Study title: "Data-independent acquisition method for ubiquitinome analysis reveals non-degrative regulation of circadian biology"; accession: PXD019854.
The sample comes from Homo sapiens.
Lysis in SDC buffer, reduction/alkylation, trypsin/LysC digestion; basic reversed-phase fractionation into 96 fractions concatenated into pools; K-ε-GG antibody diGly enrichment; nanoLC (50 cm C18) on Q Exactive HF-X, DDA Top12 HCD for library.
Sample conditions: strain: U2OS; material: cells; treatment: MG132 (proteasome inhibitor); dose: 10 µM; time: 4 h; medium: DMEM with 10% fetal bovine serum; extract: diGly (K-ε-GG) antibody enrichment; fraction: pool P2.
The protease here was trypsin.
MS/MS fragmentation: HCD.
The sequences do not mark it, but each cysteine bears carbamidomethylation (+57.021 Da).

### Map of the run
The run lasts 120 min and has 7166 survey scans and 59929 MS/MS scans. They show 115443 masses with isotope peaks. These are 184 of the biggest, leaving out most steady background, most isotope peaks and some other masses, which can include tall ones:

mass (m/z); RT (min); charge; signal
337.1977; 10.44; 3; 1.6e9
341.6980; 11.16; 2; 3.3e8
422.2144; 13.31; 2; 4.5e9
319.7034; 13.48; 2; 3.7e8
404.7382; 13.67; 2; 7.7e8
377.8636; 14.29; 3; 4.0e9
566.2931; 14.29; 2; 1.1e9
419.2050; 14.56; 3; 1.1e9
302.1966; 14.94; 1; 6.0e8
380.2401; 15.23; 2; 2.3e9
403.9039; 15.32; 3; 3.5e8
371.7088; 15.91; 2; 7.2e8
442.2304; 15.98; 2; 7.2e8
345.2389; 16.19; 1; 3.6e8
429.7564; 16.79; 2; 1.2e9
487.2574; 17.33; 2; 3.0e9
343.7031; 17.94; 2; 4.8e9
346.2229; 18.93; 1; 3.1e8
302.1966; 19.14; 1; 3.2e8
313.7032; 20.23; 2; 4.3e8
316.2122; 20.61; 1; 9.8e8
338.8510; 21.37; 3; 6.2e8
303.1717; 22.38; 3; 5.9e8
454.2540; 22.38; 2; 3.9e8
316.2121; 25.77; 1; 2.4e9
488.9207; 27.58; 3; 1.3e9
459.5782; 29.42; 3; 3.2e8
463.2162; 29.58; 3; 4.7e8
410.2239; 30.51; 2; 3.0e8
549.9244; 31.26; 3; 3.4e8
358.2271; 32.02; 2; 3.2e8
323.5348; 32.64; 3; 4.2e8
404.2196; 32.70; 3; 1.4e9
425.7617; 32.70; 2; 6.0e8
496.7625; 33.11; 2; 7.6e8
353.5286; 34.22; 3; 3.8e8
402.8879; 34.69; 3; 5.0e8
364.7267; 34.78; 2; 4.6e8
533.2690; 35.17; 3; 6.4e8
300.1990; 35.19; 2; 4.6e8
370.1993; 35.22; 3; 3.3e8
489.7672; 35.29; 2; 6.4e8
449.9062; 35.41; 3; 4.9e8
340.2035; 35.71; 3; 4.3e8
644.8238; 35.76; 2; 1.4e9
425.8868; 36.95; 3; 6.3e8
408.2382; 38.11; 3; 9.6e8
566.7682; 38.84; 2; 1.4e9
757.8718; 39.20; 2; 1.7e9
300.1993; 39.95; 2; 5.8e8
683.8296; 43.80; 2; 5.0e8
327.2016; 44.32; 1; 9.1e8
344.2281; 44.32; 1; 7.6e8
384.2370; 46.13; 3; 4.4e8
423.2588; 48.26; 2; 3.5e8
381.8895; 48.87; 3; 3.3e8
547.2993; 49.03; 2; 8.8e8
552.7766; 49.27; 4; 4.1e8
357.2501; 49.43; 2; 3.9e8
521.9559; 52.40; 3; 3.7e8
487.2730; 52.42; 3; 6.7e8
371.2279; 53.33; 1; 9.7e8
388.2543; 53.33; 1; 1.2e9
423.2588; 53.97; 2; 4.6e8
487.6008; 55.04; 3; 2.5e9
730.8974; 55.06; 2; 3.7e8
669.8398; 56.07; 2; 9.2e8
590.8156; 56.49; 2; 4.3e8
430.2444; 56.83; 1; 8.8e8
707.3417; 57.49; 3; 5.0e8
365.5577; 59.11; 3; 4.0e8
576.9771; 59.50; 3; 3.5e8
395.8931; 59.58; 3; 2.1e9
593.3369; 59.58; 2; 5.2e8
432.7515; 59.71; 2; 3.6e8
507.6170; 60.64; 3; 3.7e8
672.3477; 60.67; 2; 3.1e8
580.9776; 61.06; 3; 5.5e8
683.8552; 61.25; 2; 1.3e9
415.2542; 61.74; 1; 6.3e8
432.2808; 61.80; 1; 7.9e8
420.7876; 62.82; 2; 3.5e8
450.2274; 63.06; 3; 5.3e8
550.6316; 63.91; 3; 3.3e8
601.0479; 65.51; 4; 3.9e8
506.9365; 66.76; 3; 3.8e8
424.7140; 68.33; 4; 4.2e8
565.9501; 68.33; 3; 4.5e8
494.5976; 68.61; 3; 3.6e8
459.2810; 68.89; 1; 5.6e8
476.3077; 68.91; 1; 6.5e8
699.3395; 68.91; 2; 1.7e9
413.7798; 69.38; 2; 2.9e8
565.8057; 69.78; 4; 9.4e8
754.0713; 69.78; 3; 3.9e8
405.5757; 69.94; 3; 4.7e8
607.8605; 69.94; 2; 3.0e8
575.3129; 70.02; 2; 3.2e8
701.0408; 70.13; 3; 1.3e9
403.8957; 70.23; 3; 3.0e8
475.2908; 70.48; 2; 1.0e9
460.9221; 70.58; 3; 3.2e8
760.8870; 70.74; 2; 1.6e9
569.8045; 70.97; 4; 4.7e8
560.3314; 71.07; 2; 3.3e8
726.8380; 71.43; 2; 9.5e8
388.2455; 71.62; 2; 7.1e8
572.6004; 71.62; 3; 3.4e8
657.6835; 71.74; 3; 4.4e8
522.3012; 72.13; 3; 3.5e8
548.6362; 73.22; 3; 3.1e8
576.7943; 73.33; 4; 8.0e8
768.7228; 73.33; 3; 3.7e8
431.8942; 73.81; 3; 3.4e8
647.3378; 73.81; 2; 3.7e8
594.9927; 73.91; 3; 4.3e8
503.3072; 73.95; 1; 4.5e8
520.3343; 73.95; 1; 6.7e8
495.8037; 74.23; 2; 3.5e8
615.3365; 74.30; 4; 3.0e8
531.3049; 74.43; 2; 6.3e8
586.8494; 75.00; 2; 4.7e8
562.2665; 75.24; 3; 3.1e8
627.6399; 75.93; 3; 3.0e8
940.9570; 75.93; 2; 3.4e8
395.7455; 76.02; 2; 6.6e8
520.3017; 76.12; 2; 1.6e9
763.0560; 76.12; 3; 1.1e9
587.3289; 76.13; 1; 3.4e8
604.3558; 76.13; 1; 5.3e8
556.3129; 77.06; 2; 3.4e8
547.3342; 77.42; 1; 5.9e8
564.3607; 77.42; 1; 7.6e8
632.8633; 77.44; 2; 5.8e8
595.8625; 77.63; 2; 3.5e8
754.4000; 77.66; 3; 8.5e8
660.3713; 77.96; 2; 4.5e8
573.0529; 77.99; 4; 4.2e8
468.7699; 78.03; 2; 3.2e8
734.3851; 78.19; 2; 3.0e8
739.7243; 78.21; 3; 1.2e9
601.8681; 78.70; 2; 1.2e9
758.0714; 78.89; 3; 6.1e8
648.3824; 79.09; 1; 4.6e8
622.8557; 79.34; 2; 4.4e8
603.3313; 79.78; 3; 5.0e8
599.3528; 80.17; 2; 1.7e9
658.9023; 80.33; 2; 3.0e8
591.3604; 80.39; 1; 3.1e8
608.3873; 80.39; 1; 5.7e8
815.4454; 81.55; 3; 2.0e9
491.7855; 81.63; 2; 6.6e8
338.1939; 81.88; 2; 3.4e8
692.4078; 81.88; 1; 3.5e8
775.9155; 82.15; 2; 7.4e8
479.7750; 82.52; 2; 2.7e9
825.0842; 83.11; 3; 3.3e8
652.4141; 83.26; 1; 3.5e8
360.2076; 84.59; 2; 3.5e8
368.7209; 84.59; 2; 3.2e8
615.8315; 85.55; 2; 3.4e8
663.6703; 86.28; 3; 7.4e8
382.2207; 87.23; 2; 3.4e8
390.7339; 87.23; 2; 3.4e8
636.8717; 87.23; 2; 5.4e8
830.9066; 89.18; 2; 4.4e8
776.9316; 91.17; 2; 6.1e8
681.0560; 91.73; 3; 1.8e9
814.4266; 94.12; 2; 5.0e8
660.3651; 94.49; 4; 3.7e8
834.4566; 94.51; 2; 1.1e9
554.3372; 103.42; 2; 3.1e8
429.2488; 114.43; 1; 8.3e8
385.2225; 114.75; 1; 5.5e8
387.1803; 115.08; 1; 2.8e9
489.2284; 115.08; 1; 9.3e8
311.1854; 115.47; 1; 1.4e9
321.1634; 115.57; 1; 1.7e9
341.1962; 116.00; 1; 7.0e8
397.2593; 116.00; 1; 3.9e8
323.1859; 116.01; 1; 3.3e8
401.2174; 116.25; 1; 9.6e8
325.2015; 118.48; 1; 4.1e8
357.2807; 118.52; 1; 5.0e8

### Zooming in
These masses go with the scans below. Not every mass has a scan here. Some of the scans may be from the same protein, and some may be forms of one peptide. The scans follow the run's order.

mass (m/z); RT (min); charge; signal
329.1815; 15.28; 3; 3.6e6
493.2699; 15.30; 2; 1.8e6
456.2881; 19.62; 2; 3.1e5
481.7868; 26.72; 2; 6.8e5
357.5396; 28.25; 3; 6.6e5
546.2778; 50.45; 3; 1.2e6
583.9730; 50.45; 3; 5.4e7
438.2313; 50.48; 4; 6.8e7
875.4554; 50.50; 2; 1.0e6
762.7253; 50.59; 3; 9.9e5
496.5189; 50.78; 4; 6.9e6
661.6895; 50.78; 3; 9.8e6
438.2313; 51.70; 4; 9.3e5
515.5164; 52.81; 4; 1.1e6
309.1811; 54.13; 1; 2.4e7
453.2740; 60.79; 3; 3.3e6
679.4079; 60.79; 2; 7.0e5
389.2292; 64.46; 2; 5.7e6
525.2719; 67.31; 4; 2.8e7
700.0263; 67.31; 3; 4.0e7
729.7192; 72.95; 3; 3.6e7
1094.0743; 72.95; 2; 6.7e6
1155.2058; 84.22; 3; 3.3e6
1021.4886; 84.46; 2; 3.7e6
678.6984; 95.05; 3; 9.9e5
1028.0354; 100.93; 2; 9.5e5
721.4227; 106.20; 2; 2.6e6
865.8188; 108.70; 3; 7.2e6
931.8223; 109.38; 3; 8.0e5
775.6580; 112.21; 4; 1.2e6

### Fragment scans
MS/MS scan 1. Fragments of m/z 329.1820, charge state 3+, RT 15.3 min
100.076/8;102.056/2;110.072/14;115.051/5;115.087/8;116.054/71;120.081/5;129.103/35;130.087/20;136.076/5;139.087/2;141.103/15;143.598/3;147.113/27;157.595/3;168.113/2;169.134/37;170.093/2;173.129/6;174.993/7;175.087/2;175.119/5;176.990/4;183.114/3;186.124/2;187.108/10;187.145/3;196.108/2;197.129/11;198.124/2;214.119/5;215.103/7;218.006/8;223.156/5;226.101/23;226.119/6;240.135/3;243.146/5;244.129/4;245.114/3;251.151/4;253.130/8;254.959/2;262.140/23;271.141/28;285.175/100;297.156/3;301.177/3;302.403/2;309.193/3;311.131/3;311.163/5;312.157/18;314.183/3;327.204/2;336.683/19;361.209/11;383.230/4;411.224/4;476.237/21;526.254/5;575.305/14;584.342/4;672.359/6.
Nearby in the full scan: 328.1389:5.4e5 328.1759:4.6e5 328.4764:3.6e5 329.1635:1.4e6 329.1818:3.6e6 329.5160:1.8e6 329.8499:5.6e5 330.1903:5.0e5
Fragment matches: 147.113 -> y1 +K, 262.140 -> y2 +D, 361.209 -> y3 +V, 476.237 -> y4 +D, 575.305 -> y5 +V, 672.359 -> y6 +P, 336.683 -> y6²⁺, 314.183 -> b2 +AK(gg), 157.595 -> b2²⁺, 129.103 -> y1-H2O, 130.087 -> y1-NH3, 244.129 -> y2-H2O, 245.114 -> y2-NH3, 297.156 -> b2-NH3, 312.157 -> PVD internal, 411.224 -> PVDV internal, 526.254 -> PVDVD internal
Proposed sequence: AK(gg)PVDVDK [0.99]
From: Pecanex-like protein 1 (PCNX1, Q96RV3)

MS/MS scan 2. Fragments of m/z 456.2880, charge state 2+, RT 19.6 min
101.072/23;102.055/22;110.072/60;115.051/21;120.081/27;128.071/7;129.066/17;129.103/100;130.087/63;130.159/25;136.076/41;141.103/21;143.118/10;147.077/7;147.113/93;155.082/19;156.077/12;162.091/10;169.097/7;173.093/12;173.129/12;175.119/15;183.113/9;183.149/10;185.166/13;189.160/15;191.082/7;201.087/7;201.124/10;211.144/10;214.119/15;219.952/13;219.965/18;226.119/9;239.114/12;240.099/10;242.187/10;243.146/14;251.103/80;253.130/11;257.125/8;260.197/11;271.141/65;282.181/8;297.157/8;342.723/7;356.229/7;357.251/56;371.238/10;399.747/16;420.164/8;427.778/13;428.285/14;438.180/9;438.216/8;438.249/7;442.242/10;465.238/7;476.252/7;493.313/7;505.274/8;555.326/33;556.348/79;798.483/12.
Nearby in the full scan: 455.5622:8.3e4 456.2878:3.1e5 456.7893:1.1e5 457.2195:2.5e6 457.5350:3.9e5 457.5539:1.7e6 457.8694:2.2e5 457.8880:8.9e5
Fragment matches: 147.113 -> y1 +K, 260.197 -> y2 +L, 357.251 -> y3 +P, 428.285 -> y4 +A, 556.348 -> y6 +GA, 798.483 -> y7 +K(gg), 399.747 -> y7²⁺, 356.229 -> b2 +LK(gg), 555.326 -> b5 +GAA, 129.103 -> y1-H2O, 130.087 -> y1-NH3, 242.187 -> y2-H2O, 282.181 -> APL internal, 297.157 -> GAAP internal, 442.242 -> K(gg)GAA internal
Proposed sequence: LK(gg)GAAPLK [0.99]
From: Leucine-rich repeat serine/threonine-protein kinase 2 (LRRK2, Q5S007)

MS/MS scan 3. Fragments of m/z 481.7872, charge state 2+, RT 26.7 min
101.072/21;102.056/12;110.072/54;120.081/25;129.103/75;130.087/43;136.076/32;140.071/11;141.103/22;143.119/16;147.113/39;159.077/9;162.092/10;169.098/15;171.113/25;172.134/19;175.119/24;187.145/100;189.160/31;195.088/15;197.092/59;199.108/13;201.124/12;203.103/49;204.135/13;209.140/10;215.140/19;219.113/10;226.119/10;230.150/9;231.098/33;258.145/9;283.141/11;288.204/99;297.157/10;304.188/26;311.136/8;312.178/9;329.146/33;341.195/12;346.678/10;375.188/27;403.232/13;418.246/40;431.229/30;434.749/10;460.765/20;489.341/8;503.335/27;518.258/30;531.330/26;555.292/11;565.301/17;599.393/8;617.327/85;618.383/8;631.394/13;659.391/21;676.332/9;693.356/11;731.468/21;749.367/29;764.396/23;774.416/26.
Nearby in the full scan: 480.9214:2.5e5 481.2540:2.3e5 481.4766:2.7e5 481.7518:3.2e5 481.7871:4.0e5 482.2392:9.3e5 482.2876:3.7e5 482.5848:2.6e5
Fragment matches: no assignments
Proposed sequence: unassigned

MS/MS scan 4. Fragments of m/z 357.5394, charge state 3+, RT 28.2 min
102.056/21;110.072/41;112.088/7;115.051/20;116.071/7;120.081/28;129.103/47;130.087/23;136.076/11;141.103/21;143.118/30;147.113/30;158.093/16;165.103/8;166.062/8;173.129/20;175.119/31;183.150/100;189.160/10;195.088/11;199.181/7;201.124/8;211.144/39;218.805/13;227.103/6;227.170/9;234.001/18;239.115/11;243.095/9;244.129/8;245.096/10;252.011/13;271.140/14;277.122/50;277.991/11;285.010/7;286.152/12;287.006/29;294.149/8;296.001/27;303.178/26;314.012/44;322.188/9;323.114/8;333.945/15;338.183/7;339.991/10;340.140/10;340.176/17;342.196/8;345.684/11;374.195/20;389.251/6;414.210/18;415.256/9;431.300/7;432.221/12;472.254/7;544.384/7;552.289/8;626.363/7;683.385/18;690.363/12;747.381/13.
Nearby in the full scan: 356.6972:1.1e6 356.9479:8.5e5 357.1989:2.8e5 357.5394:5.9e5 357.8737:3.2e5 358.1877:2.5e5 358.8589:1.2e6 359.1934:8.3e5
Fragment matches: 147.113 -> y1 +K, 294.149 -> y2 +M(ox), 747.381 -> y5 +PNK(gg), 374.195 -> y5²⁺, 211.144 -> b2 +LP, 129.103 -> y1-H2O, 130.087 -> y1-NH3, 277.122 -> y2-NH3, 683.385 -> y5-CH4SO, 342.196 -> y5-CH4SO²⁺, 183.150 -> a2
Proposed sequence: LPLPNK(gg)M(ox)K [0.99]
From: Suppressor of cytokine signaling 6 (SOCS6, O14544)

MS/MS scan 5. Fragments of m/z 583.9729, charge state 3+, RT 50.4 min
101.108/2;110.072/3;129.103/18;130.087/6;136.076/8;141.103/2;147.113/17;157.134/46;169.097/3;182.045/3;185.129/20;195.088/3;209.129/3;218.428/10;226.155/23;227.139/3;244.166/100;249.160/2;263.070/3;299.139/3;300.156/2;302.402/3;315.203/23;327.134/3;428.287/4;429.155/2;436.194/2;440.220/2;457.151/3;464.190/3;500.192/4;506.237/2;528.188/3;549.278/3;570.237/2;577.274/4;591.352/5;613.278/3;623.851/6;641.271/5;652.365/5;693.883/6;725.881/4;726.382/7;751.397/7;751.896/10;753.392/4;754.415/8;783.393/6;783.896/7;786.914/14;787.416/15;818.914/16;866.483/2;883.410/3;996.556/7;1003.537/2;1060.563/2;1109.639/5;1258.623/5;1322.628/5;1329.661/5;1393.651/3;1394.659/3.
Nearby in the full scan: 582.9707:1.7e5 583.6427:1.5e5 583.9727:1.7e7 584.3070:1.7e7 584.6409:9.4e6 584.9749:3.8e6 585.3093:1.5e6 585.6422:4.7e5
Fragment matches: 147.113 -> y1 +K, 244.166 -> y2 +P, 315.203 -> y3 +A, 428.287 -> y4 +L, 591.352 -> y5 +Y, 754.415 -> y6 +Y, 996.556 -> y7 +K(gg), 1109.639 -> y8 +L, 623.851 -> y9²⁺ +H, 652.365 -> y10²⁺ +G, 725.881 -> y11²⁺ +M(ox), 783.393 -> y12²⁺ +D, 818.914 -> y13²⁺ +A, 185.129 -> b2 +IA, 300.156 -> b3 +D, 641.271 -> b6 +M(ox)GH, 1322.628 -> b10, 129.103 -> y1-H2O, 130.087 -> y1-NH3, 226.155 -> y2-H2O, 227.139 -> y2-NH3, 693.883 -> y11-CH4SO²⁺, 751.397 -> y12-CH4SO²⁺, 786.914 -> y13-CH4SO²⁺, 577.274 -> b6-CH4SO, 1258.623 -> b10-CH4SO, 157.134 -> a2, 613.278 -> a6, 141.103 -> AP-CO internal, 169.097 -> AP internal, 195.088 -> GH internal, 263.070 -> DM(ox) internal, 299.139 -> YY-CO internal, 327.134 -> YY internal, 440.220 -> YYL internal, 457.151 -> DM(ox)GH internal, 101.108 -> imm. K, 110.072 -> imm. H, 136.076 -> imm. Y, 726.382 -> y11²⁺ M+1, 751.896 -> y12-CH4SO²⁺ M+1, 783.896 -> y12²⁺ M+1, 787.416 -> y13-CH4SO²⁺ M+1
Proposed sequence: IADM(ox)GHLK(gg)YYLAPK [0.99]
From: Proliferating cell nuclear antigen (PCNA, P12004)

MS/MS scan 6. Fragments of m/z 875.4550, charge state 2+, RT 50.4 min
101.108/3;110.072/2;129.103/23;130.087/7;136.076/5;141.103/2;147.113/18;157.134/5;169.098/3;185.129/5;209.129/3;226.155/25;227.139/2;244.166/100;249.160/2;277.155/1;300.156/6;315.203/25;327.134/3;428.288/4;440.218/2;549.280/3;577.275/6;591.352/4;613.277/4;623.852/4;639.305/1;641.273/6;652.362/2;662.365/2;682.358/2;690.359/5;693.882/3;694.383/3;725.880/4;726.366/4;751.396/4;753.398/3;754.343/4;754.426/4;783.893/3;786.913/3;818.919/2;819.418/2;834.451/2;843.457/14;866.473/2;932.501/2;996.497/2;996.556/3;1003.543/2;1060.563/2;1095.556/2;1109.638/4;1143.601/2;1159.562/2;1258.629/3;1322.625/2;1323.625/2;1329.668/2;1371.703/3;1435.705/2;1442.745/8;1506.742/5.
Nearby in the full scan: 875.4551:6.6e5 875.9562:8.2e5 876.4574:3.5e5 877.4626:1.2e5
Same neutral mass as scan 5, at another charge and at about the same time. Shared peaks include that scan's y4, y5, y7, y8, y9²⁺, y10²⁺, y11²⁺ and y13²⁺.
Fragment matches: 147.113 -> y1 +K, 244.166 -> y2 +P, 315.203 -> y3 +A, 428.288 -> y4 +L, 591.352 -> y5 +Y, 996.556 -> y7 +K(gg)Y, 1109.638 -> y8 +L, 623.852 -> y9²⁺ +H, 652.362 -> y10²⁺ +G, 725.880 -> y11²⁺ +M(ox), 818.919 -> y13²⁺ +AD, 185.129 -> b2 +IA, 300.156 -> b3 +D, 641.273 -> b6 +M(ox)GH, 996.497 -> b8 +LK(gg), 1159.562 -> b9 +Y, 1322.625 -> b10 +Y, 1435.705 -> b11 +L, 1506.742 -> b12 +A, 129.103 -> y1-H2O, 130.087 -> y1-NH3, 226.155 -> y2-H2O, 227.139 -> y2-NH3, 693.882 -> y11-CH4SO²⁺, 786.913 -> y13-CH4SO²⁺, 440.218 -> b5-CH4SO, 577.275 -> b6-CH4SO, 690.359 -> b7-CH4SO, 932.501 -> b8-CH4SO, 1095.556 -> b9-CH4SO, 1258.629 -> b10-CH4SO, 1371.703 -> b11-CH4SO, 1442.745 -> b12-CH4SO, 157.134 -> a2, 613.277 -> a6, 843.457 -> parent-CH4SO²⁺, 141.103 -> AP-CO internal, 169.098 -> AP internal, 249.160 -> YL-CO internal, 277.155 -> YL internal, 327.134 -> YY internal, 682.358 -> LK(gg)YY internal, 101.108 -> imm. K, 110.072 -> imm. H, 136.076 -> imm. Y, 694.383 -> y11-CH4SO²⁺ M+1, 819.418 -> y13²⁺ M+1, 1323.625 -> b10 M+1
Proposed sequence: IADM(ox)GHLK(gg)YYLAPK [0.99]
From: Proliferating cell nuclear antigen (PCNA, P12004)

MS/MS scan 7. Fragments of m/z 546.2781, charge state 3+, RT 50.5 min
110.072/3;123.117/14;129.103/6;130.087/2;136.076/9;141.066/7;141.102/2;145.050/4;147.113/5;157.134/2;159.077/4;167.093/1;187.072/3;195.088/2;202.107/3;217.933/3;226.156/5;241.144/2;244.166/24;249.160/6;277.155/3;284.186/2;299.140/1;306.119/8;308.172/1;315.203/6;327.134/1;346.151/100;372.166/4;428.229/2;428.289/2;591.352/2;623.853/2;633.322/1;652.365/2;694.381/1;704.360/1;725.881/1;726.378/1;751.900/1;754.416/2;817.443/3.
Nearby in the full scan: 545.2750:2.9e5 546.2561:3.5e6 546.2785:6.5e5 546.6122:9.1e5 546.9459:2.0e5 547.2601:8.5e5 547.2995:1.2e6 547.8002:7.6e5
Compared with scan 6, this peptide measures about 113.08 Da lighter. Shared peaks include scan 6's y1, y2, y3, y4, y5, y9²⁺, y10²⁺ and y11²⁺. Shifted by that mass: scan 6's b3 to 187.072 (b2 here).
Fragment matches: 147.113 -> y1 +K, 244.166 -> y2 +P, 315.203 -> y3 +A, 428.289 -> y4 +L, 591.352 -> y5 +Y, 754.416 -> y6 +Y, 623.853 -> y9²⁺ +HLK(gg), 652.365 -> y10²⁺ +G, 725.881 -> y11²⁺ +M(ox), 187.072 -> b2 +AD, 129.103 -> y1-H2O, 130.087 -> y1-NH3, 226.156 -> y2-H2O, 327.134 -> b4-CH4SO, 159.077 -> a2, 308.172 -> GHL internal, 110.072 -> imm. H, 136.076 -> imm. Y, 726.378 -> y11²⁺ M+1
Proposed sequence: ADM(ox)GHLK(gg)YYLAPK [0.99]
From: Proliferating cell nuclear antigen (PCNA, P12004)

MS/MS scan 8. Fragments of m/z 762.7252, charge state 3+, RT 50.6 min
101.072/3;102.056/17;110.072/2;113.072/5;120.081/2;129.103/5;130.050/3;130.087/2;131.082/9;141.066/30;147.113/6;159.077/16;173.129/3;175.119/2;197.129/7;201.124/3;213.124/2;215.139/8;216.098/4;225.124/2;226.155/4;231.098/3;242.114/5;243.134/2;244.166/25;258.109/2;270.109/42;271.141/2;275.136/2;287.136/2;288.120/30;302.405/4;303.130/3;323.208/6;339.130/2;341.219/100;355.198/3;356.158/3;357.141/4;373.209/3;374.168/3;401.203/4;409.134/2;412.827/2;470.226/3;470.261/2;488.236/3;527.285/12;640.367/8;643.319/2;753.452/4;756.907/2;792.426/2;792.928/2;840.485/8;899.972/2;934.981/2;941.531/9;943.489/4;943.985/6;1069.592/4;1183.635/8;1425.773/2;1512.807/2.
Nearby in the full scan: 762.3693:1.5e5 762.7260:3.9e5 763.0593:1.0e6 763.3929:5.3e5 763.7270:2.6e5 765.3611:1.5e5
Fragment matches: 147.113 -> y1 +K, 244.166 -> y2 +P, 341.219 -> y3 +P, 470.261 -> y4 +E, 527.285 -> y5 +G, 640.367 -> y6 +L, 753.452 -> y7 +L, 840.485 -> y8 +S, 941.531 -> y9 +T, 1069.592 -> y10 +Q, 1183.635 -> y11 +N, 1425.773 -> y12 +K(gg), 1512.807 -> y13 +S, 756.907 -> y13²⁺, 792.426 -> y14²⁺ +A, 899.972 -> y17²⁺ +SGA, 943.489 -> y18²⁺ +S, 159.077 -> b2 +GT, 288.120 -> b3 +E, 401.203 -> b4 +I, 488.236 -> b5 +S, 129.103 -> y1-H2O, 130.087 -> y1-NH3, 226.155 -> y2-H2O, 323.208 -> y3-H2O, 934.981 -> y18-NH3²⁺, 141.066 -> b2-H2O, 270.109 -> b3-H2O, 470.226 -> b5-H2O, 131.082 -> a2, 373.209 -> a4, 173.129 -> IS-CO internal, 201.124 -> IS internal, 215.139 -> EI-CO internal, 216.098 -> SGA internal, 225.124 -> EI-H2O internal, 231.098 -> TE internal, 243.134 -> EI internal, 287.136 -> SGAA internal, 303.130 -> SSGA internal, 101.072 -> imm. Q, 102.056 -> imm. E, 792.928 -> y14²⁺ M+1, 943.985 -> y18²⁺ M+1
Proposed sequence: GTEISSGAASK(gg)NQTSLLGEPPK [0.99]
From: Ribonucleoprotein PTB-binding 2 (RAVER2, Q9HCJ3)

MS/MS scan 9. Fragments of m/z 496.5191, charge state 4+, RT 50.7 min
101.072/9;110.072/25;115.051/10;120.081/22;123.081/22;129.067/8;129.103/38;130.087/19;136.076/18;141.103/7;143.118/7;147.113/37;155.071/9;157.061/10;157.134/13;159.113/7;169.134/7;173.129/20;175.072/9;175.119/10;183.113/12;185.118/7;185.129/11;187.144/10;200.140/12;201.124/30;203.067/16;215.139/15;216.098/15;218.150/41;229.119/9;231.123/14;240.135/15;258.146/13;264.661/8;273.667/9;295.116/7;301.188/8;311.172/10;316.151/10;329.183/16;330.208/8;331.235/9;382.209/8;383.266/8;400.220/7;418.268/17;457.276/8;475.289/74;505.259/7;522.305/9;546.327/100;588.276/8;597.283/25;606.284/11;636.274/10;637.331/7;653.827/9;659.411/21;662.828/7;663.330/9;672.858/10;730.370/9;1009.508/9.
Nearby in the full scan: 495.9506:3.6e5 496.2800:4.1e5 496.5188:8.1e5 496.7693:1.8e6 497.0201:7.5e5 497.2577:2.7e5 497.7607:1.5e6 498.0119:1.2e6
Fragment matches: 147.113 -> y1 +K, 218.150 -> y2 +A, 331.235 -> y3 +L, 418.268 -> y4 +S, 475.289 -> y5 +G, 546.327 -> y6 +A, 273.667 -> y6²⁺, 659.411 -> y7 +L, 330.208 -> y7²⁺, 203.067 -> b2 +SD, 316.151 -> b3 +I, 606.284 -> b10²⁺, 662.828 -> b11²⁺ +L, 129.103 -> y1-H2O, 130.087 -> y1-NH3, 200.140 -> y2-H2O, 201.124 -> y2-NH3, 457.276 -> y5-H2O, 264.661 -> y6-H2O²⁺, 597.283 -> b10-H2O²⁺, 653.827 -> b11-H2O²⁺, 175.072 -> a2, 129.067 -> AG internal, 157.134 -> LA-CO internal, 185.129 -> LA internal, 187.144 -> TL-CO internal, 215.139 -> TL internal, 216.098 -> AGS internal, 229.119 -> DI internal, 240.135 -> GSL-H2O internal, 258.146 -> GSL internal, 329.183 -> LAGS internal, 101.072 -> imm. Q, 110.072 -> imm. H, 663.330 -> b11²⁺ M+1
Proposed sequence: SDIK(gg)GQHTETLLAGSLAK [0.99]
From: General transcription factor IIH subunit 3 (GTF2H3, Q13889)

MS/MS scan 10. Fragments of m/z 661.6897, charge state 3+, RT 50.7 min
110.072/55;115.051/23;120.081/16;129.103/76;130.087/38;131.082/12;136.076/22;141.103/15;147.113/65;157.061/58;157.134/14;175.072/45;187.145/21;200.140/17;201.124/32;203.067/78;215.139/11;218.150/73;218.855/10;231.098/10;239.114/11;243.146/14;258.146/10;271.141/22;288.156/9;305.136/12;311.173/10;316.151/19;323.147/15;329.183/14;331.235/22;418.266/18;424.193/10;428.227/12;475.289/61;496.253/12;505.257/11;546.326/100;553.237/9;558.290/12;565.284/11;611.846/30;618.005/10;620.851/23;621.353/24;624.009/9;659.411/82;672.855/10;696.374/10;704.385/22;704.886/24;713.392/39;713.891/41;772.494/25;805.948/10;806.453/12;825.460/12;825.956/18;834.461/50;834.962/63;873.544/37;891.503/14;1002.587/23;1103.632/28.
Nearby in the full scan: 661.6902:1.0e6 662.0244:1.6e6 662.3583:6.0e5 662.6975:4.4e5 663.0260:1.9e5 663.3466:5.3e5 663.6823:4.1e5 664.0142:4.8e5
The same neutral mass as scan 9, at another charge and at about the same time. The peaks in common include that scan's b3, y1, y2, y3, y4, y5, y6 and y7.
Fragment matches: 147.113 -> y1 +K, 218.150 -> y2 +A, 331.235 -> y3 +L, 418.266 -> y4 +S, 475.289 -> y5 +G, 546.326 -> y6 +A, 659.411 -> y7 +L, 772.494 -> y8 +L, 873.544 -> y9 +T, 1002.587 -> y10 +E, 1103.632 -> y11 +T, 620.851 -> y12²⁺ +H, 713.392 -> y14²⁺ +GQ, 834.461 -> y15²⁺ +K(gg), 203.067 -> b2 +SD, 316.151 -> b3 +I, 558.290 -> b4 +K(gg), 129.103 -> y1-H2O, 130.087 -> y1-NH3, 200.140 -> y2-H2O, 201.124 -> y2-NH3, 611.846 -> y12-H2O²⁺, 704.385 -> y14-H2O²⁺, 825.460 -> y15-H2O²⁺, 175.072 -> a2, 288.156 -> a3, 187.145 -> TL-CO internal, 215.139 -> TL internal, 231.098 -> TE internal, 239.114 -> HT internal, 258.146 -> GSL internal, 323.147 -> GQH internal, 329.183 -> LAGS internal, 424.193 -> GQHT internal, 428.227 -> K(gg)GQ internal, 565.284 -> K(gg)GQH internal, 110.072 -> imm. H, 621.353 -> y12²⁺ M+1, 704.886 -> y14-H2O²⁺ M+1, 713.891 -> y14²⁺ M+1, 825.956 -> y15-H2O²⁺ M+1, 834.962 -> y15²⁺ M+1
Proposed sequence: SDIK(gg)GQHTETLLAGSLAK [0.99]
From: General transcription factor IIH subunit 3 (GTF2H3, Q13889)

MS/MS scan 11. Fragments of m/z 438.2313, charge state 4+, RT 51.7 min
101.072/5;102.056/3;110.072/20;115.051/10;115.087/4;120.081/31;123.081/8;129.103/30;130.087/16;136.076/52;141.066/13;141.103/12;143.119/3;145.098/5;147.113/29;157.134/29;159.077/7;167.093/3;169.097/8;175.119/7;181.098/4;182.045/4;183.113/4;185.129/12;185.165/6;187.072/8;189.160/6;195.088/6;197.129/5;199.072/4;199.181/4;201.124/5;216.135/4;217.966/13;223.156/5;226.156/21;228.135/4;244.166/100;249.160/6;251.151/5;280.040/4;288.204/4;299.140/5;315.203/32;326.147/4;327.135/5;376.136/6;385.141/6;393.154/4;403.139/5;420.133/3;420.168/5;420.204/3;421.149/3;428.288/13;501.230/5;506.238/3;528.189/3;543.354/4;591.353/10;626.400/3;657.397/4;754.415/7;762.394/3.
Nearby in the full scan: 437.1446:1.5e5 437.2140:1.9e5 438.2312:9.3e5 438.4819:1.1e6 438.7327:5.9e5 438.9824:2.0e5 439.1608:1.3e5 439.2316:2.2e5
The same neutral mass as scan 6, in a different charge state. Recurring here: that scan's b2, y1, y2, y3, y4 and y5.
Fragment matches: 147.113 -> y1 +K, 244.166 -> y2 +P, 315.203 -> y3 +A, 428.288 -> y4 +L, 591.353 -> y5 +Y, 754.415 -> y6 +Y, 185.129 -> b2 +IA, 129.103 -> y1-H2O, 130.087 -> y1-NH3, 226.156 -> y2-H2O, 157.134 -> a2, 141.103 -> AP-CO internal, 159.077 -> AD-CO internal, 167.093 -> GH-CO internal, 169.097 -> AP internal, 187.072 -> AD internal, 195.088 -> GH internal, 223.156 -> HL-CO internal, 251.151 -> HL internal, 299.140 -> YY-CO internal, 327.135 -> YY internal, 110.072 -> imm. H, 136.076 -> imm. Y
Proposed sequence: IADM(ox)GHLK(gg)YYLAPK [0.99]
From: Proliferating cell nuclear antigen (PCNA, P12004)

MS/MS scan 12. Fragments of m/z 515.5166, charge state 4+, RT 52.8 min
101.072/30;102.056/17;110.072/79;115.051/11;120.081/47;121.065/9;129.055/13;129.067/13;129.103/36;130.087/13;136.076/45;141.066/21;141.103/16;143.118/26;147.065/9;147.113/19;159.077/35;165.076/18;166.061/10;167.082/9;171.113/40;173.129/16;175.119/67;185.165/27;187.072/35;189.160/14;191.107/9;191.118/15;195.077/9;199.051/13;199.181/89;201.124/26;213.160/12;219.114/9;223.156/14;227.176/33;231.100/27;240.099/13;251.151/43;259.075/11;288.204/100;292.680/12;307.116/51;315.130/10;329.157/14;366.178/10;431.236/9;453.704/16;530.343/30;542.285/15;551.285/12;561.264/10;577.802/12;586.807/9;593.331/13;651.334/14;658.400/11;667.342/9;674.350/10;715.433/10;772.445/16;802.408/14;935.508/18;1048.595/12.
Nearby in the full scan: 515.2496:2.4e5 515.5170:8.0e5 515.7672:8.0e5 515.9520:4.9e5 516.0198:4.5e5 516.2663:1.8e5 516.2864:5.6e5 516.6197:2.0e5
Fragment matches: 175.119 -> y1 +R, 288.204 -> y2 +L, 530.343 -> y3 +K(gg), 658.400 -> y4 +Q, 772.445 -> y5 +N, 935.508 -> y6 +Y, 1048.595 -> y7 +L, 593.331 -> y8²⁺ +H, 171.113 -> b2 +LG, 143.118 -> a2, 315.130 -> GEQ internal, 366.178 -> DLH internal, 101.072 -> imm. Q, 102.056 -> imm. E, 110.072 -> imm. H, 136.076 -> imm. Y
Proposed sequence: LGEQM(ox)ADLHLYNQK(gg)LR [0.99]
From: Fructosamine-3-kinase (FN3K, Q9H479)

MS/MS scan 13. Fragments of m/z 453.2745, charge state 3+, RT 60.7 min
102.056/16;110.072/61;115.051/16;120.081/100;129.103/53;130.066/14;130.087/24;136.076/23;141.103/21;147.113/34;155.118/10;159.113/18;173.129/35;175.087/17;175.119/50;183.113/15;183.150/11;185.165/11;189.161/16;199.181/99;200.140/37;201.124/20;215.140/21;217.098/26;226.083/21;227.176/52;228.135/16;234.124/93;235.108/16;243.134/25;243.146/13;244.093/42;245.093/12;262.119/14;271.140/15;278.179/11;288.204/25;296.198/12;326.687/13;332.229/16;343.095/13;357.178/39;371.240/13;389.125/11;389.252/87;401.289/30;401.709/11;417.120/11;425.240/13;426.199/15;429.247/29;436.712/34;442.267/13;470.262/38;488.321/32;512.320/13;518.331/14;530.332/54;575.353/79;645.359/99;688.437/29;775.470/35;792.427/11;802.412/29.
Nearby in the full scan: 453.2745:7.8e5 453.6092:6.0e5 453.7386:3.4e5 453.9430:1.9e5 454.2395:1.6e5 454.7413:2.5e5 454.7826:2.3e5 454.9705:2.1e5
Fragment matches: 147.113 -> y1 +K, 389.252 -> y2 +K(gg), 488.321 -> y3 +V, 575.353 -> y4 +S, 688.437 -> y5 +L, 775.470 -> y6 +S, 227.176 -> b2 +IL, 470.262 -> b4 +EN, 129.103 -> y1-H2O, 130.087 -> y1-NH3, 371.240 -> y2-H2O, 199.181 -> a2, 442.267 -> a4, 357.178 -> LEN internal, 429.247 -> SVK(gg) internal, 102.056 -> imm. E
Proposed sequence: ILENISLSVK(gg)K [0.99]
From: Pleckstrin homology domain-containing family M member 2 (PLEKHM2, Q8IWE5)

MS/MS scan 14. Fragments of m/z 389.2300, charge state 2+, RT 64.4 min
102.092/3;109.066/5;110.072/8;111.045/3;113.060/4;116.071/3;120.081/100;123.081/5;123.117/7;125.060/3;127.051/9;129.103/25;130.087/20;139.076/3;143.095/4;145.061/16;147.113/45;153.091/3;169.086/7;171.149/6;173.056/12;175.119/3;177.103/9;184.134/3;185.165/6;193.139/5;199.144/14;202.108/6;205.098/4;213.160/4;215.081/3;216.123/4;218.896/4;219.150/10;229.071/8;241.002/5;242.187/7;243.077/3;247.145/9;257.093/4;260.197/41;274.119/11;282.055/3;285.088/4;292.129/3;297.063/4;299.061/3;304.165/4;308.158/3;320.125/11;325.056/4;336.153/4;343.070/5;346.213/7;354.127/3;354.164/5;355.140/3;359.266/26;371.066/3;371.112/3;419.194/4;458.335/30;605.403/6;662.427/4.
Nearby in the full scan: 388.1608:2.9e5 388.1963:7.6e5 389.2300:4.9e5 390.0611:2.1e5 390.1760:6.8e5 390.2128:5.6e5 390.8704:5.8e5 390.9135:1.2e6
Fragment matches: no assignments
Proposed sequence: not identified

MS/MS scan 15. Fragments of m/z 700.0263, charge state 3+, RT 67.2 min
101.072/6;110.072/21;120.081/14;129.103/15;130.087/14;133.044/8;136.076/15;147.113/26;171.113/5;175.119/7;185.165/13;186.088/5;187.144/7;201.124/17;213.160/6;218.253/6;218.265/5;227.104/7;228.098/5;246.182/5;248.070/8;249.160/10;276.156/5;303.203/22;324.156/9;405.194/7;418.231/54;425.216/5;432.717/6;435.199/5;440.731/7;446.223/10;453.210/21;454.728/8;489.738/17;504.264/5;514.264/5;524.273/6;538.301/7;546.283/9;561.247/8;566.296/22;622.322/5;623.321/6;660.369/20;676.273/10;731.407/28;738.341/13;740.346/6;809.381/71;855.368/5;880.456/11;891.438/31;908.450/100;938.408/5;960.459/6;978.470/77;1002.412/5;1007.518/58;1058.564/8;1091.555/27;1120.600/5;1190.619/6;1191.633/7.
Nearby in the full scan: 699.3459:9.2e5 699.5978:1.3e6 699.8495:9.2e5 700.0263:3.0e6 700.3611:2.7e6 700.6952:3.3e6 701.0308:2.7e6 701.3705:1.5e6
Fragment matches: 147.113 -> y1 +K, 246.182 -> y2 +V, 303.203 -> y3 +G, 418.231 -> y4 +D, 660.369 -> y5 +K(gg), 731.407 -> y6 +A, 891.438 -> y7 +C, 446.223 -> y7²⁺, 978.470 -> y8 +S, 489.738 -> y8²⁺, 1091.555 -> y9 +I, 546.283 -> y9²⁺, 1190.619 -> y10 +V, 453.210 -> b4, 566.296 -> b5 +I, 623.321 -> b6 +G, 738.341 -> b7 +D, 809.381 -> b8 +A, 405.194 -> b8²⁺, 908.450 -> b9 +V, 454.728 -> b9²⁺, 1007.518 -> b10 +V, 504.264 -> b10²⁺, 1120.600 -> b11 +I, 129.103 -> y1-H2O, 130.087 -> y1-NH3, 960.459 -> y8-H2O, 435.199 -> b4-H2O, 201.124 -> a2, 425.216 -> a4, 538.301 -> a5, 880.456 -> a9, 171.113 -> IG internal, 185.165 -> VI-CO internal, 213.160 -> VI internal, 248.070 -> SC internal, 514.264 -> K(gg)DGV internal, 561.247 -> SCAK(gg) internal, 110.072 -> imm. H, 133.044 -> imm. C(cam)
Proposed sequence: DLSHIGDAVVISCAK(gg)DGVK [0.99]
From: Proliferating cell nuclear antigen (PCNA, P12004)

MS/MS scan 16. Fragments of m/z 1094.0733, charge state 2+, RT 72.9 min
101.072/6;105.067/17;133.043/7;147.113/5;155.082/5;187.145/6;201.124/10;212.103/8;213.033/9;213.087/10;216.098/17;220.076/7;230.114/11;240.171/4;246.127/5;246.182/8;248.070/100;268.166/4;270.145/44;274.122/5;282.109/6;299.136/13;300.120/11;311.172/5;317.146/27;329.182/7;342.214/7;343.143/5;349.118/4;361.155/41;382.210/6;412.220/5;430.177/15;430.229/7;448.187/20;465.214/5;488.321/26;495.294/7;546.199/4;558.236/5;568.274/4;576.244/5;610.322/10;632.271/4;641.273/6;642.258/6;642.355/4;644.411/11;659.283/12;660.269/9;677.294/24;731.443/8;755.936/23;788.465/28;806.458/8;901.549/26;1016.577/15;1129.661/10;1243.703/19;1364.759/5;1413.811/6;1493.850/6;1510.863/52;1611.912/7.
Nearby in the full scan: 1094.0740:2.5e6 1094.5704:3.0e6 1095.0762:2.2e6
Fragment matches: 147.113 -> y1 +K, 246.182 -> y2 +V, 488.321 -> y3 +K(gg), 644.411 -> y5 +GV, 731.443 -> y6 +S, 788.465 -> y7 +G, 901.549 -> y8 +L, 1016.577 -> y9 +D, 1129.661 -> y10 +L, 1243.703 -> y11 +N, 1413.811 -> y13 +GI, 1510.863 -> y14 +P, 755.936 -> y14²⁺, 1611.912 -> y15 +T, 806.458 -> y15²⁺, 248.070 -> b2 +SC, 361.155 -> b3 +I, 448.187 -> b4 +S, 576.244 -> b5 +Q, 677.294 -> b6 +T, 343.143 -> b3-H2O, 430.177 -> b4-H2O, 558.236 -> b5-H2O, 659.283 -> b6-H2O, 660.269 -> b6-NH3, 220.076 -> a2, 155.082 -> PG internal, 201.124 -> IS internal, 212.103 -> QT-H2O internal, 216.098 -> SQ internal, 230.114 -> QT internal, 246.127 -> CI-CO internal, 268.166 -> PGI internal, 274.122 -> CI internal, 299.136 -> SQT-H2O internal, 311.172 -> ISQ-H2O internal, 317.146 -> SQT internal, 329.182 -> ISQ internal, 342.214 -> VK(gg) internal, 382.210 -> PGIN internal, 430.229 -> ISQT internal, 495.294 -> PGINL internal, 610.322 -> PGINLD internal, 101.072 -> imm. Q, 133.043 -> imm. C(cam)
Proposed sequence: SCISQTPGINLDLGSGVK(gg)VK [0.99]
From: X antigen family member 1 (XAGE1A, Q9HD64)

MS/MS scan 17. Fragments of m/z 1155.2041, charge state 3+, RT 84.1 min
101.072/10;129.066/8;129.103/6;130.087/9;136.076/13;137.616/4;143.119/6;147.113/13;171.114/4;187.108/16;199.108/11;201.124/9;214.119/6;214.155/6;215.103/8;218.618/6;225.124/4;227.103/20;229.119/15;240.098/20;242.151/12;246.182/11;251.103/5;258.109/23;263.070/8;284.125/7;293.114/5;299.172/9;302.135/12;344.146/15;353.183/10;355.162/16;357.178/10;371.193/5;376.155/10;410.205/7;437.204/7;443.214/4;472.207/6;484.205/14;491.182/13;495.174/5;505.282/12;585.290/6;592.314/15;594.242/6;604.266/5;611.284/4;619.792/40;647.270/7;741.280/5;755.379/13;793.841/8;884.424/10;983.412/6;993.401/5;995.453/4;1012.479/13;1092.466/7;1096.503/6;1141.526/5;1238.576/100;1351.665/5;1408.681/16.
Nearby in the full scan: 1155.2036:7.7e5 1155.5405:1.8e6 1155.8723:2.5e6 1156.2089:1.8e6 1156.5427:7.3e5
Fragment matches: 147.113 -> y1 +K, 246.182 -> y2 +V, 505.282 -> y4 +CV, 592.314 -> y5 +S, 755.379 -> y6 +Y, 884.424 -> y7 +E, 1012.479 -> y8 +Q, 1141.526 -> y9 +E, 1238.576 -> y10 +P, 619.792 -> y10²⁺, 1351.665 -> y11 +I, 1408.681 -> y12 +G, 187.108 -> b2 +VS, 302.135 -> b3 +D, 594.242 -> b5 +YE, 741.280 -> b6 +M(ox), 983.412 -> b7 +K(gg), 1096.503 -> b8 +L, 793.841 -> b12²⁺, 129.103 -> y1-H2O, 130.087 -> y1-NH3, 995.453 -> y8-NH3, 611.284 -> y10-NH3²⁺, 284.125 -> b3-H2O, 143.119 -> LG-CO internal, 171.114 -> LG internal, 199.108 -> PE-CO internal, 201.124 -> DL-CO internal, 214.155 -> QL-CO internal, 215.103 -> DV internal, 227.103 -> PE internal, 229.119 -> DL internal, 240.098 -> EQ-H2O internal, 242.151 -> QL internal, 251.103 -> YS internal, 258.109 -> EQ internal, 263.070 -> M(ox)D internal, 293.114 -> YE internal, 299.172 -> QLG internal, 344.146 -> DLD internal, 353.183 -> EQL-H2O internal, 355.162 -> PEQ internal, 357.178 -> VEQ internal, 371.193 -> EQL internal, 376.155 -> LM(ox)D internal, 443.214 -> DLDV internal, 472.207 -> DVEQ internal, 484.205 -> PEQE internal, 491.182 -> M(ox)DLD internal, 495.174 -> SDYE internal, 647.270 -> PEQEY internal, 101.072 -> imm. Q, 136.076 -> imm. Y
Proposed sequence: VSDYEM(ox)K(gg)LM(ox)DLDVEQLGIPEQEYSCVVK [0.99]
From: Proliferating cell nuclear antigen (PCNA, P12004)

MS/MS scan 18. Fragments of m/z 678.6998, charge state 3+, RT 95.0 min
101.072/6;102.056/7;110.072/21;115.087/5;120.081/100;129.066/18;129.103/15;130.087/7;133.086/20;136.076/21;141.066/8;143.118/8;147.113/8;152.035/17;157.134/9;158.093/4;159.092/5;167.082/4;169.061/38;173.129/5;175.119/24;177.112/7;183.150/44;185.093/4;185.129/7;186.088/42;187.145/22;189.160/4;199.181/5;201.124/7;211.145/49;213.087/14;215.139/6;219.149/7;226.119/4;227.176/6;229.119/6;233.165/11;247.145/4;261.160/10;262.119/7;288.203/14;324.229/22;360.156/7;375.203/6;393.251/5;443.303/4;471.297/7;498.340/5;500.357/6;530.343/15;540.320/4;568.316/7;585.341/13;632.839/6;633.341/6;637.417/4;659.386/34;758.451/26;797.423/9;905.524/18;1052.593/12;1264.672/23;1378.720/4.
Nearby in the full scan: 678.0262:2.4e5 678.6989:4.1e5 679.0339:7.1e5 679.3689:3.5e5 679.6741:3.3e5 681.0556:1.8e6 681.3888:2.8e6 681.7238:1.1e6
Fragment matches: 175.119 -> y1 +R, 288.203 -> y2 +L, 530.343 -> y3 +K(gg), 659.386 -> y4 +E, 758.451 -> y5 +V, 905.524 -> y6 +F, 1052.593 -> y7 +F, 1264.672 -> y9 +PD, 632.839 -> y9²⁺, 1378.720 -> y10 +N, 186.088 -> b2 +GQ, 169.061 -> b2-NH3, 158.093 -> a2, 183.150 -> PI-CO internal, 185.093 -> PD-CO internal, 199.181 -> II-CO internal, 201.124 -> VE-CO internal, 211.145 -> PI internal, 213.087 -> PD internal, 219.149 -> FV-CO internal, 226.119 -> QP internal, 227.176 -> II internal, 229.119 -> VE internal, 233.165 -> IF-CO internal, 247.145 -> FV internal, 261.160 -> IF internal, 262.119 -> FN internal, 324.229 -> PII internal, 360.156 -> PDF internal, 375.203 -> IFN internal, 471.297 -> PIIF internal, 585.341 -> PIIFN internal, 101.072 -> imm. Q, 102.056 -> imm. E, 120.081 -> imm. F, 633.341 -> y9²⁺ M+1
Proposed sequence: GQPIIFNPDFFVEK(gg)LR [0.99]
From: Rho GTPase-activating protein 19 (ARHGAP19, Q14CB8)

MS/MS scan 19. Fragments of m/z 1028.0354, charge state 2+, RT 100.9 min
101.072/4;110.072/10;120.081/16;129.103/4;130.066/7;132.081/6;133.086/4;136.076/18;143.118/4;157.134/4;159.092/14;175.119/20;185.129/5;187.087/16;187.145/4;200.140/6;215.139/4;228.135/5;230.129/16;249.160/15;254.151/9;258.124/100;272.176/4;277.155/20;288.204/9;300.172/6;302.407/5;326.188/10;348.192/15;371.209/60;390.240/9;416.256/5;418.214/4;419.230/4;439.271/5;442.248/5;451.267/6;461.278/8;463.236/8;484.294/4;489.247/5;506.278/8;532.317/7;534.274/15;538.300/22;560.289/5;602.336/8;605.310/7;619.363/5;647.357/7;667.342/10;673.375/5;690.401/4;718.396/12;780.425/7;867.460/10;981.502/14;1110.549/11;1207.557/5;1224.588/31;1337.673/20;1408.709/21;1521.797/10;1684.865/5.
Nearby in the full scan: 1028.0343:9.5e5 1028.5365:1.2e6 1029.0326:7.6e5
Fragment matches: 175.119 -> y1 +R, 288.204 -> y2 +L, 451.267 -> y3 +Y, 538.300 -> y4 +S, 667.342 -> y5 +E, 780.425 -> y6 +L, 867.460 -> y7 +S, 981.502 -> y8 +N, 1110.549 -> y9 +E, 1224.588 -> y10 +N, 1337.673 -> y11 +L, 1408.709 -> y12 +A, 1521.797 -> y13 +L, 1684.865 -> y14 +Y, 258.124 -> b2 +AW, 371.209 -> b3 +L, 534.274 -> b4 +Y, 647.357 -> b5 +L, 718.396 -> b6 +A, 1207.557 -> y10-NH3, 230.129 -> a2, 506.278 -> a4, 619.363 -> a5, 690.401 -> a6, 157.134 -> LA-CO internal, 185.129 -> LA internal, 200.140 -> LN-CO internal, 228.135 -> LN internal, 249.160 -> LY-CO internal, 272.176 -> WL-CO internal, 277.155 -> LY internal, 300.172 -> WL internal, 348.192 -> YLA internal, 390.240 -> LYL internal, 461.278 -> LYLA internal, 463.236 -> WLY internal, 136.076 -> imm. Y, 159.092 -> imm. W
Proposed sequence: AWLYLALNENSLESYLR [0.99]
From: Pleckstrin homology domain-containing family M member 2 (PLEKHM2, Q8IWE5)

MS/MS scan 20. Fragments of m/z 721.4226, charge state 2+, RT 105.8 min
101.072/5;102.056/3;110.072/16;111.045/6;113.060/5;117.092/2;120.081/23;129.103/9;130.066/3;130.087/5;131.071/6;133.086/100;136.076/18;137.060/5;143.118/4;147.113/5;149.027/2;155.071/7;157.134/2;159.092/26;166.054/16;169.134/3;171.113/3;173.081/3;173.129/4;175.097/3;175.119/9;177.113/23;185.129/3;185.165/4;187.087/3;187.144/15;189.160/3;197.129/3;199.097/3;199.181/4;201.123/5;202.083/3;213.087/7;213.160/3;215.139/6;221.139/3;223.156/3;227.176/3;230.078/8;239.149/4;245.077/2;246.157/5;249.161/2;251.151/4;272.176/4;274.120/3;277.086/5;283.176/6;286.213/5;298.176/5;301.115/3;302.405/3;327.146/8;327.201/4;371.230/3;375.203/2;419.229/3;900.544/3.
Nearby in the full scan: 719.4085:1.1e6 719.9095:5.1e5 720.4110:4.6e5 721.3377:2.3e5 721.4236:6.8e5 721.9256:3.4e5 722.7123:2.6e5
Fragment matches: no assignments
Proposed sequence: no confident match

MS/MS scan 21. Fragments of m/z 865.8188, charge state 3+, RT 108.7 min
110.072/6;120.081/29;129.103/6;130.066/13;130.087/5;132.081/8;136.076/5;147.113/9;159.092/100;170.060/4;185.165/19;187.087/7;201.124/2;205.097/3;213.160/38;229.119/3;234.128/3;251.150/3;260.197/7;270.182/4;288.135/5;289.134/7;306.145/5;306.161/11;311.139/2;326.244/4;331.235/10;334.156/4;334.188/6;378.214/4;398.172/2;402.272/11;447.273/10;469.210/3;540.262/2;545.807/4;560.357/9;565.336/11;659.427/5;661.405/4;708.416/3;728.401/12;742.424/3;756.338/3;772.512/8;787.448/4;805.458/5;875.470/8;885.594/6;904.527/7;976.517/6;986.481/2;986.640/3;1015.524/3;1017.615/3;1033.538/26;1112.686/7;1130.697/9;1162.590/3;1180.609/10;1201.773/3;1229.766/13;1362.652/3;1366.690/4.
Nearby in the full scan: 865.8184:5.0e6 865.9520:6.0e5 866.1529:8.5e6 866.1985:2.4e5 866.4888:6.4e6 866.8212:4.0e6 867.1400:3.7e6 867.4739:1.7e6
Fragment matches: 147.113 -> y1 +K, 260.197 -> y2 +L, 331.235 -> y3 +A, 402.272 -> y4 +A, 565.336 -> y5 +Y, 728.401 -> y6 +Y, 875.470 -> y7 +F, 976.517 -> y8 +T, 1033.538 -> y9 +G, 1180.609 -> y10 +F, 1366.690 -> y11 +W, 213.160 -> b2 +VL, 326.244 -> b3 +I, 659.427 -> b6 +PVH, 772.512 -> b7 +L, 885.594 -> b8 +I, 986.640 -> b9 +T, 1130.697 -> b11 +SG, 1229.766 -> b12 +V, 129.103 -> y1-H2O, 130.087 -> y1-NH3, 1015.524 -> y9-H2O, 1162.590 -> y10-H2O, 1112.686 -> b11-H2O, 185.165 -> a2, 1201.773 -> a12, 205.097 -> FG internal, 251.150 -> HL internal, 288.135 -> FGT-H2O internal, 306.145 -> FGT internal, 306.161 -> WF-CO internal, 311.139 -> FY internal, 334.156 -> WF internal, 334.188 -> PVH internal, 398.172 -> YYA internal, 447.273 -> IPVH internal, 469.210 -> GTFY internal, 560.357 -> PVHLI internal, 661.405 -> PVHLIT internal, 110.072 -> imm. H, 120.081 -> imm. F, 136.076 -> imm. Y, 159.092 -> imm. W
Proposed sequence: VLIPVHLITSGVWFGTFYYAALK [0.99]
From: Protein FAM210A (FAM210A, Q96ND0)

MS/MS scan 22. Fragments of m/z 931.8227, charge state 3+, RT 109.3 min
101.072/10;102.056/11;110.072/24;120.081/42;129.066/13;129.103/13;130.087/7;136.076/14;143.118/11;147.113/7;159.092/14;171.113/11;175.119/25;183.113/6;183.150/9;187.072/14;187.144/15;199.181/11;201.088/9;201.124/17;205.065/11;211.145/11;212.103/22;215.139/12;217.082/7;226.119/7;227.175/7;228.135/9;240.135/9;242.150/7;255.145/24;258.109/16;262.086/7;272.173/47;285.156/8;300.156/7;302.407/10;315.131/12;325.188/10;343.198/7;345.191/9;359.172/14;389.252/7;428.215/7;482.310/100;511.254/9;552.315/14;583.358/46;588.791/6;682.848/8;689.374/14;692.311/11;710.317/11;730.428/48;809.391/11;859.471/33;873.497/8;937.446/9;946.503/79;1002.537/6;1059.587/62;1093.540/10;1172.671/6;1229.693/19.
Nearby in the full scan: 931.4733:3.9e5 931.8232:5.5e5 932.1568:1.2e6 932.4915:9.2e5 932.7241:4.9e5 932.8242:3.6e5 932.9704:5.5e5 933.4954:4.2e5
Fragment matches: 175.119 -> y1 +R, 272.173 -> y2 +P, 482.310 -> y4 +PL, 583.358 -> y5 +T, 730.428 -> y6 +F, 859.471 -> y7 +E, 946.503 -> y8 +S, 1059.587 -> y9 +I, 1172.671 -> y10 +I, 1229.693 -> y11 +G, 205.065 -> b2 +GM(ox), 262.086 -> b3 +G, 710.317 -> b7, 809.391 -> b8 +V, 937.446 -> b9 +Q, 1093.540 -> b11 +GV, 255.145 -> y2-NH3, 692.311 -> b7-H2O, 129.066 -> GA internal, 143.118 -> LG-CO internal, 171.113 -> LG internal, 183.113 -> VT-H2O internal, 183.150 -> PL-CO internal, 187.072 -> EG internal, 187.144 -> TL-CO internal, 199.181 -> II-CO internal, 201.088 -> AE internal, 201.124 -> VT internal, 211.145 -> PL internal, 215.139 -> TL internal, 217.082 -> SE internal, 227.175 -> II internal, 228.135 -> VQ internal, 242.150 -> LGA internal, 258.109 -> GAE internal, 285.156 -> VQG internal, 300.156 -> EGI internal, 315.131 -> GAEG internal, 343.198 -> TLGA internal, 101.072 -> imm. Q, 102.056 -> imm. E, 120.081 -> imm. F
Proposed sequence: GM(ox)GSTFIVQGVTLGAEGIISEFTPLPR [0.99]
From: Mitochondrial outer membrane protein SLC25A46 (SLC25A46, Q96AG3)

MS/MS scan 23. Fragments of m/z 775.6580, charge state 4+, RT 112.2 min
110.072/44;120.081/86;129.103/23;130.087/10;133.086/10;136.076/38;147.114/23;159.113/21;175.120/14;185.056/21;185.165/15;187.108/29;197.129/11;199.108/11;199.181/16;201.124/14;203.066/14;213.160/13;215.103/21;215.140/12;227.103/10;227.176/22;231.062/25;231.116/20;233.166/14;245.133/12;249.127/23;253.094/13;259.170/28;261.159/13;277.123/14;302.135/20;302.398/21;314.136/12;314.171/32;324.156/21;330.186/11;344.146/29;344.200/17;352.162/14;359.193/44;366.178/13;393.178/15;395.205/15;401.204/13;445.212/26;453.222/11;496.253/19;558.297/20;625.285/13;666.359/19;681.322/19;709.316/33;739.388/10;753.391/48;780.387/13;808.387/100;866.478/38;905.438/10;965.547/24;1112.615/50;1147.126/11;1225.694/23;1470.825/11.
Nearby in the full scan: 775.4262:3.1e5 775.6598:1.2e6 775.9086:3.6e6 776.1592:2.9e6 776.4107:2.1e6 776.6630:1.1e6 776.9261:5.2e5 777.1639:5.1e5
Fragment matches: 147.114 -> y1 +K, 359.193 -> y3 +PD, 496.253 -> y4 +H, 666.359 -> y6 +AV, 753.391 -> y7 +S, 866.478 -> y8 +L, 965.547 -> y9 +V, 1112.615 -> y10 +F, 1225.694 -> y11 +I, 231.062 -> b2 +DD, 344.146 -> b3 +L, 709.316 -> b6 +LDH, 808.387 -> b7 +V, 905.438 -> b8 +P, 453.222 -> b8²⁺, 129.103 -> y1-H2O, 130.087 -> y1-NH3, 203.066 -> a2, 681.322 -> a6, 780.387 -> a7, 159.113 -> SV-CO internal, 185.165 -> VL-CO internal, 187.108 -> SV internal, 197.129 -> VP internal, 199.108 -> PE-CO internal, 199.181 -> LL-CO internal, 201.124 -> LS internal, 213.160 -> VL internal, 215.103 -> VD internal, 227.103 -> PE internal, 227.176 -> LL internal, 231.116 -> VM internal, 233.166 -> IF-CO internal, 245.133 -> ML internal, 253.094 -> DH internal, 261.159 -> IF internal, 302.135 -> SVD internal, 314.136 -> PES internal, 314.171 -> VDV internal, 324.156 -> PPE internal, 330.186 -> VVM internal, 344.200 -> VML internal, 352.162 -> DHV internal, 366.178 -> LDH internal, 395.205 -> SAVH internal, 401.204 -> SVDV internal, 445.212 -> DVVM internal, 625.285 -> PPESVD internal, 110.072 -> imm. H, 120.081 -> imm. F
Proposed sequence: DDLLDHVPPESVDVVMLIFVLSAVHPDK [0.99]
From: tRNA N(3)-cytidine methyltransferase METTL6 (METTL6, Q8TCB7)

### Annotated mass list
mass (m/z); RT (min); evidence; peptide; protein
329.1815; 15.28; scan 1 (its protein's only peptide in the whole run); AK(gg)PVDVDK; PCNX1 (rests on one peptide)
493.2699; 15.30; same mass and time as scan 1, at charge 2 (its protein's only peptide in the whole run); AK(gg)PVDVDK; PCNX1 (rests on one peptide)
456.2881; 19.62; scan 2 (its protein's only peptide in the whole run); LK(gg)GAAPLK; LRRK2 (rests on one peptide)
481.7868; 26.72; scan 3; no label; -
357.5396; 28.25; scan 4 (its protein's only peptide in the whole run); LPLPNK(gg)M(ox)K; SOCS6 (rests on one peptide)
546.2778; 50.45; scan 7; ADM(ox)GHLK(gg)YYLAPK; PCNA
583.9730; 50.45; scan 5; IADM(ox)GHLK(gg)YYLAPK; PCNA
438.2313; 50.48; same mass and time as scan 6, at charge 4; IADM(ox)GHLK(gg)YYLAPK; PCNA
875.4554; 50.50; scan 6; IADM(ox)GHLK(gg)YYLAPK; PCNA
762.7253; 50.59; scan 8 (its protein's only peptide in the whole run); GTEISSGAASK(gg)NQTSLLGEPPK; RAVER2 (rests on one peptide)
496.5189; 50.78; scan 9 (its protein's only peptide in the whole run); SDIK(gg)GQHTETLLAGSLAK; GTF2H3 (rests on one peptide)
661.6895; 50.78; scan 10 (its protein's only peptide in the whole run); SDIK(gg)GQHTETLLAGSLAK; GTF2H3 (rests on one peptide)
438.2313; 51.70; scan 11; IADM(ox)GHLK(gg)YYLAPK; PCNA
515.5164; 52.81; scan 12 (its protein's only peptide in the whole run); LGEQM(ox)ADLHLYNQK(gg)LR; FN3K (rests on one peptide)
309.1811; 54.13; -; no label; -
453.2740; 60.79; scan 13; ILENISLSVK(gg)K; PLEKHM2
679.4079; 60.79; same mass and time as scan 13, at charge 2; ILENISLSVK(gg)K; PLEKHM2
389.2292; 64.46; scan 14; no label; -
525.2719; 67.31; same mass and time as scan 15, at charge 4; DLSHIGDAVVISCAK(gg)DGVK; PCNA
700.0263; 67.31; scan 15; DLSHIGDAVVISCAK(gg)DGVK; PCNA
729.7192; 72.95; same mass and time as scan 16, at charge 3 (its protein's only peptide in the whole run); SCISQTPGINLDLGSGVK(gg)VK; XAGE1A (rests on one peptide)
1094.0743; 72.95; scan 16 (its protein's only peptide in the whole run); SCISQTPGINLDLGSGVK(gg)VK; XAGE1A (rests on one peptide)
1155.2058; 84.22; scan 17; VSDYEM(ox)K(gg)LM(ox)DLDVEQLGIPEQEYSCVVK; PCNA
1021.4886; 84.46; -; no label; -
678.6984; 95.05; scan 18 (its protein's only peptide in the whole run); GQPIIFNPDFFVEK(gg)LR; ARHGAP19 (rests on one peptide)
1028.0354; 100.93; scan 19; AWLYLALNENSLESYLR; PLEKHM2
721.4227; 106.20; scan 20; no label; -
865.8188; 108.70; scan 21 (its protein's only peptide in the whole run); VLIPVHLITSGVWFGTFYYAALK; FAM210A (rests on one peptide)
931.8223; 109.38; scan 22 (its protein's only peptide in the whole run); GM(ox)GSTFIVQGVTLGAEGIISEFTPLPR; SLC25A46 (rests on one peptide)
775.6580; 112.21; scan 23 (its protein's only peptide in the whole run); DDLLDHVPPESVDVVMLIFVLSAVHPDK; METTL6 (rests on one peptide)

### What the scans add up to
- Scans 5, 6, 7, 11, 15 and 17: 4 peptides of Proliferating cell nuclear antigen (PCNA, P12004). These scans cover residues 111-138, 150-168 and 241-254 of its 261 residues.
- Scans 13 and 19: 2 peptides of Pleckstrin homology domain-containing family M member 2 (PLEKHM2, Q8IWE5). These scans cover residues 10-20 and 95-111 of its 1019 residues.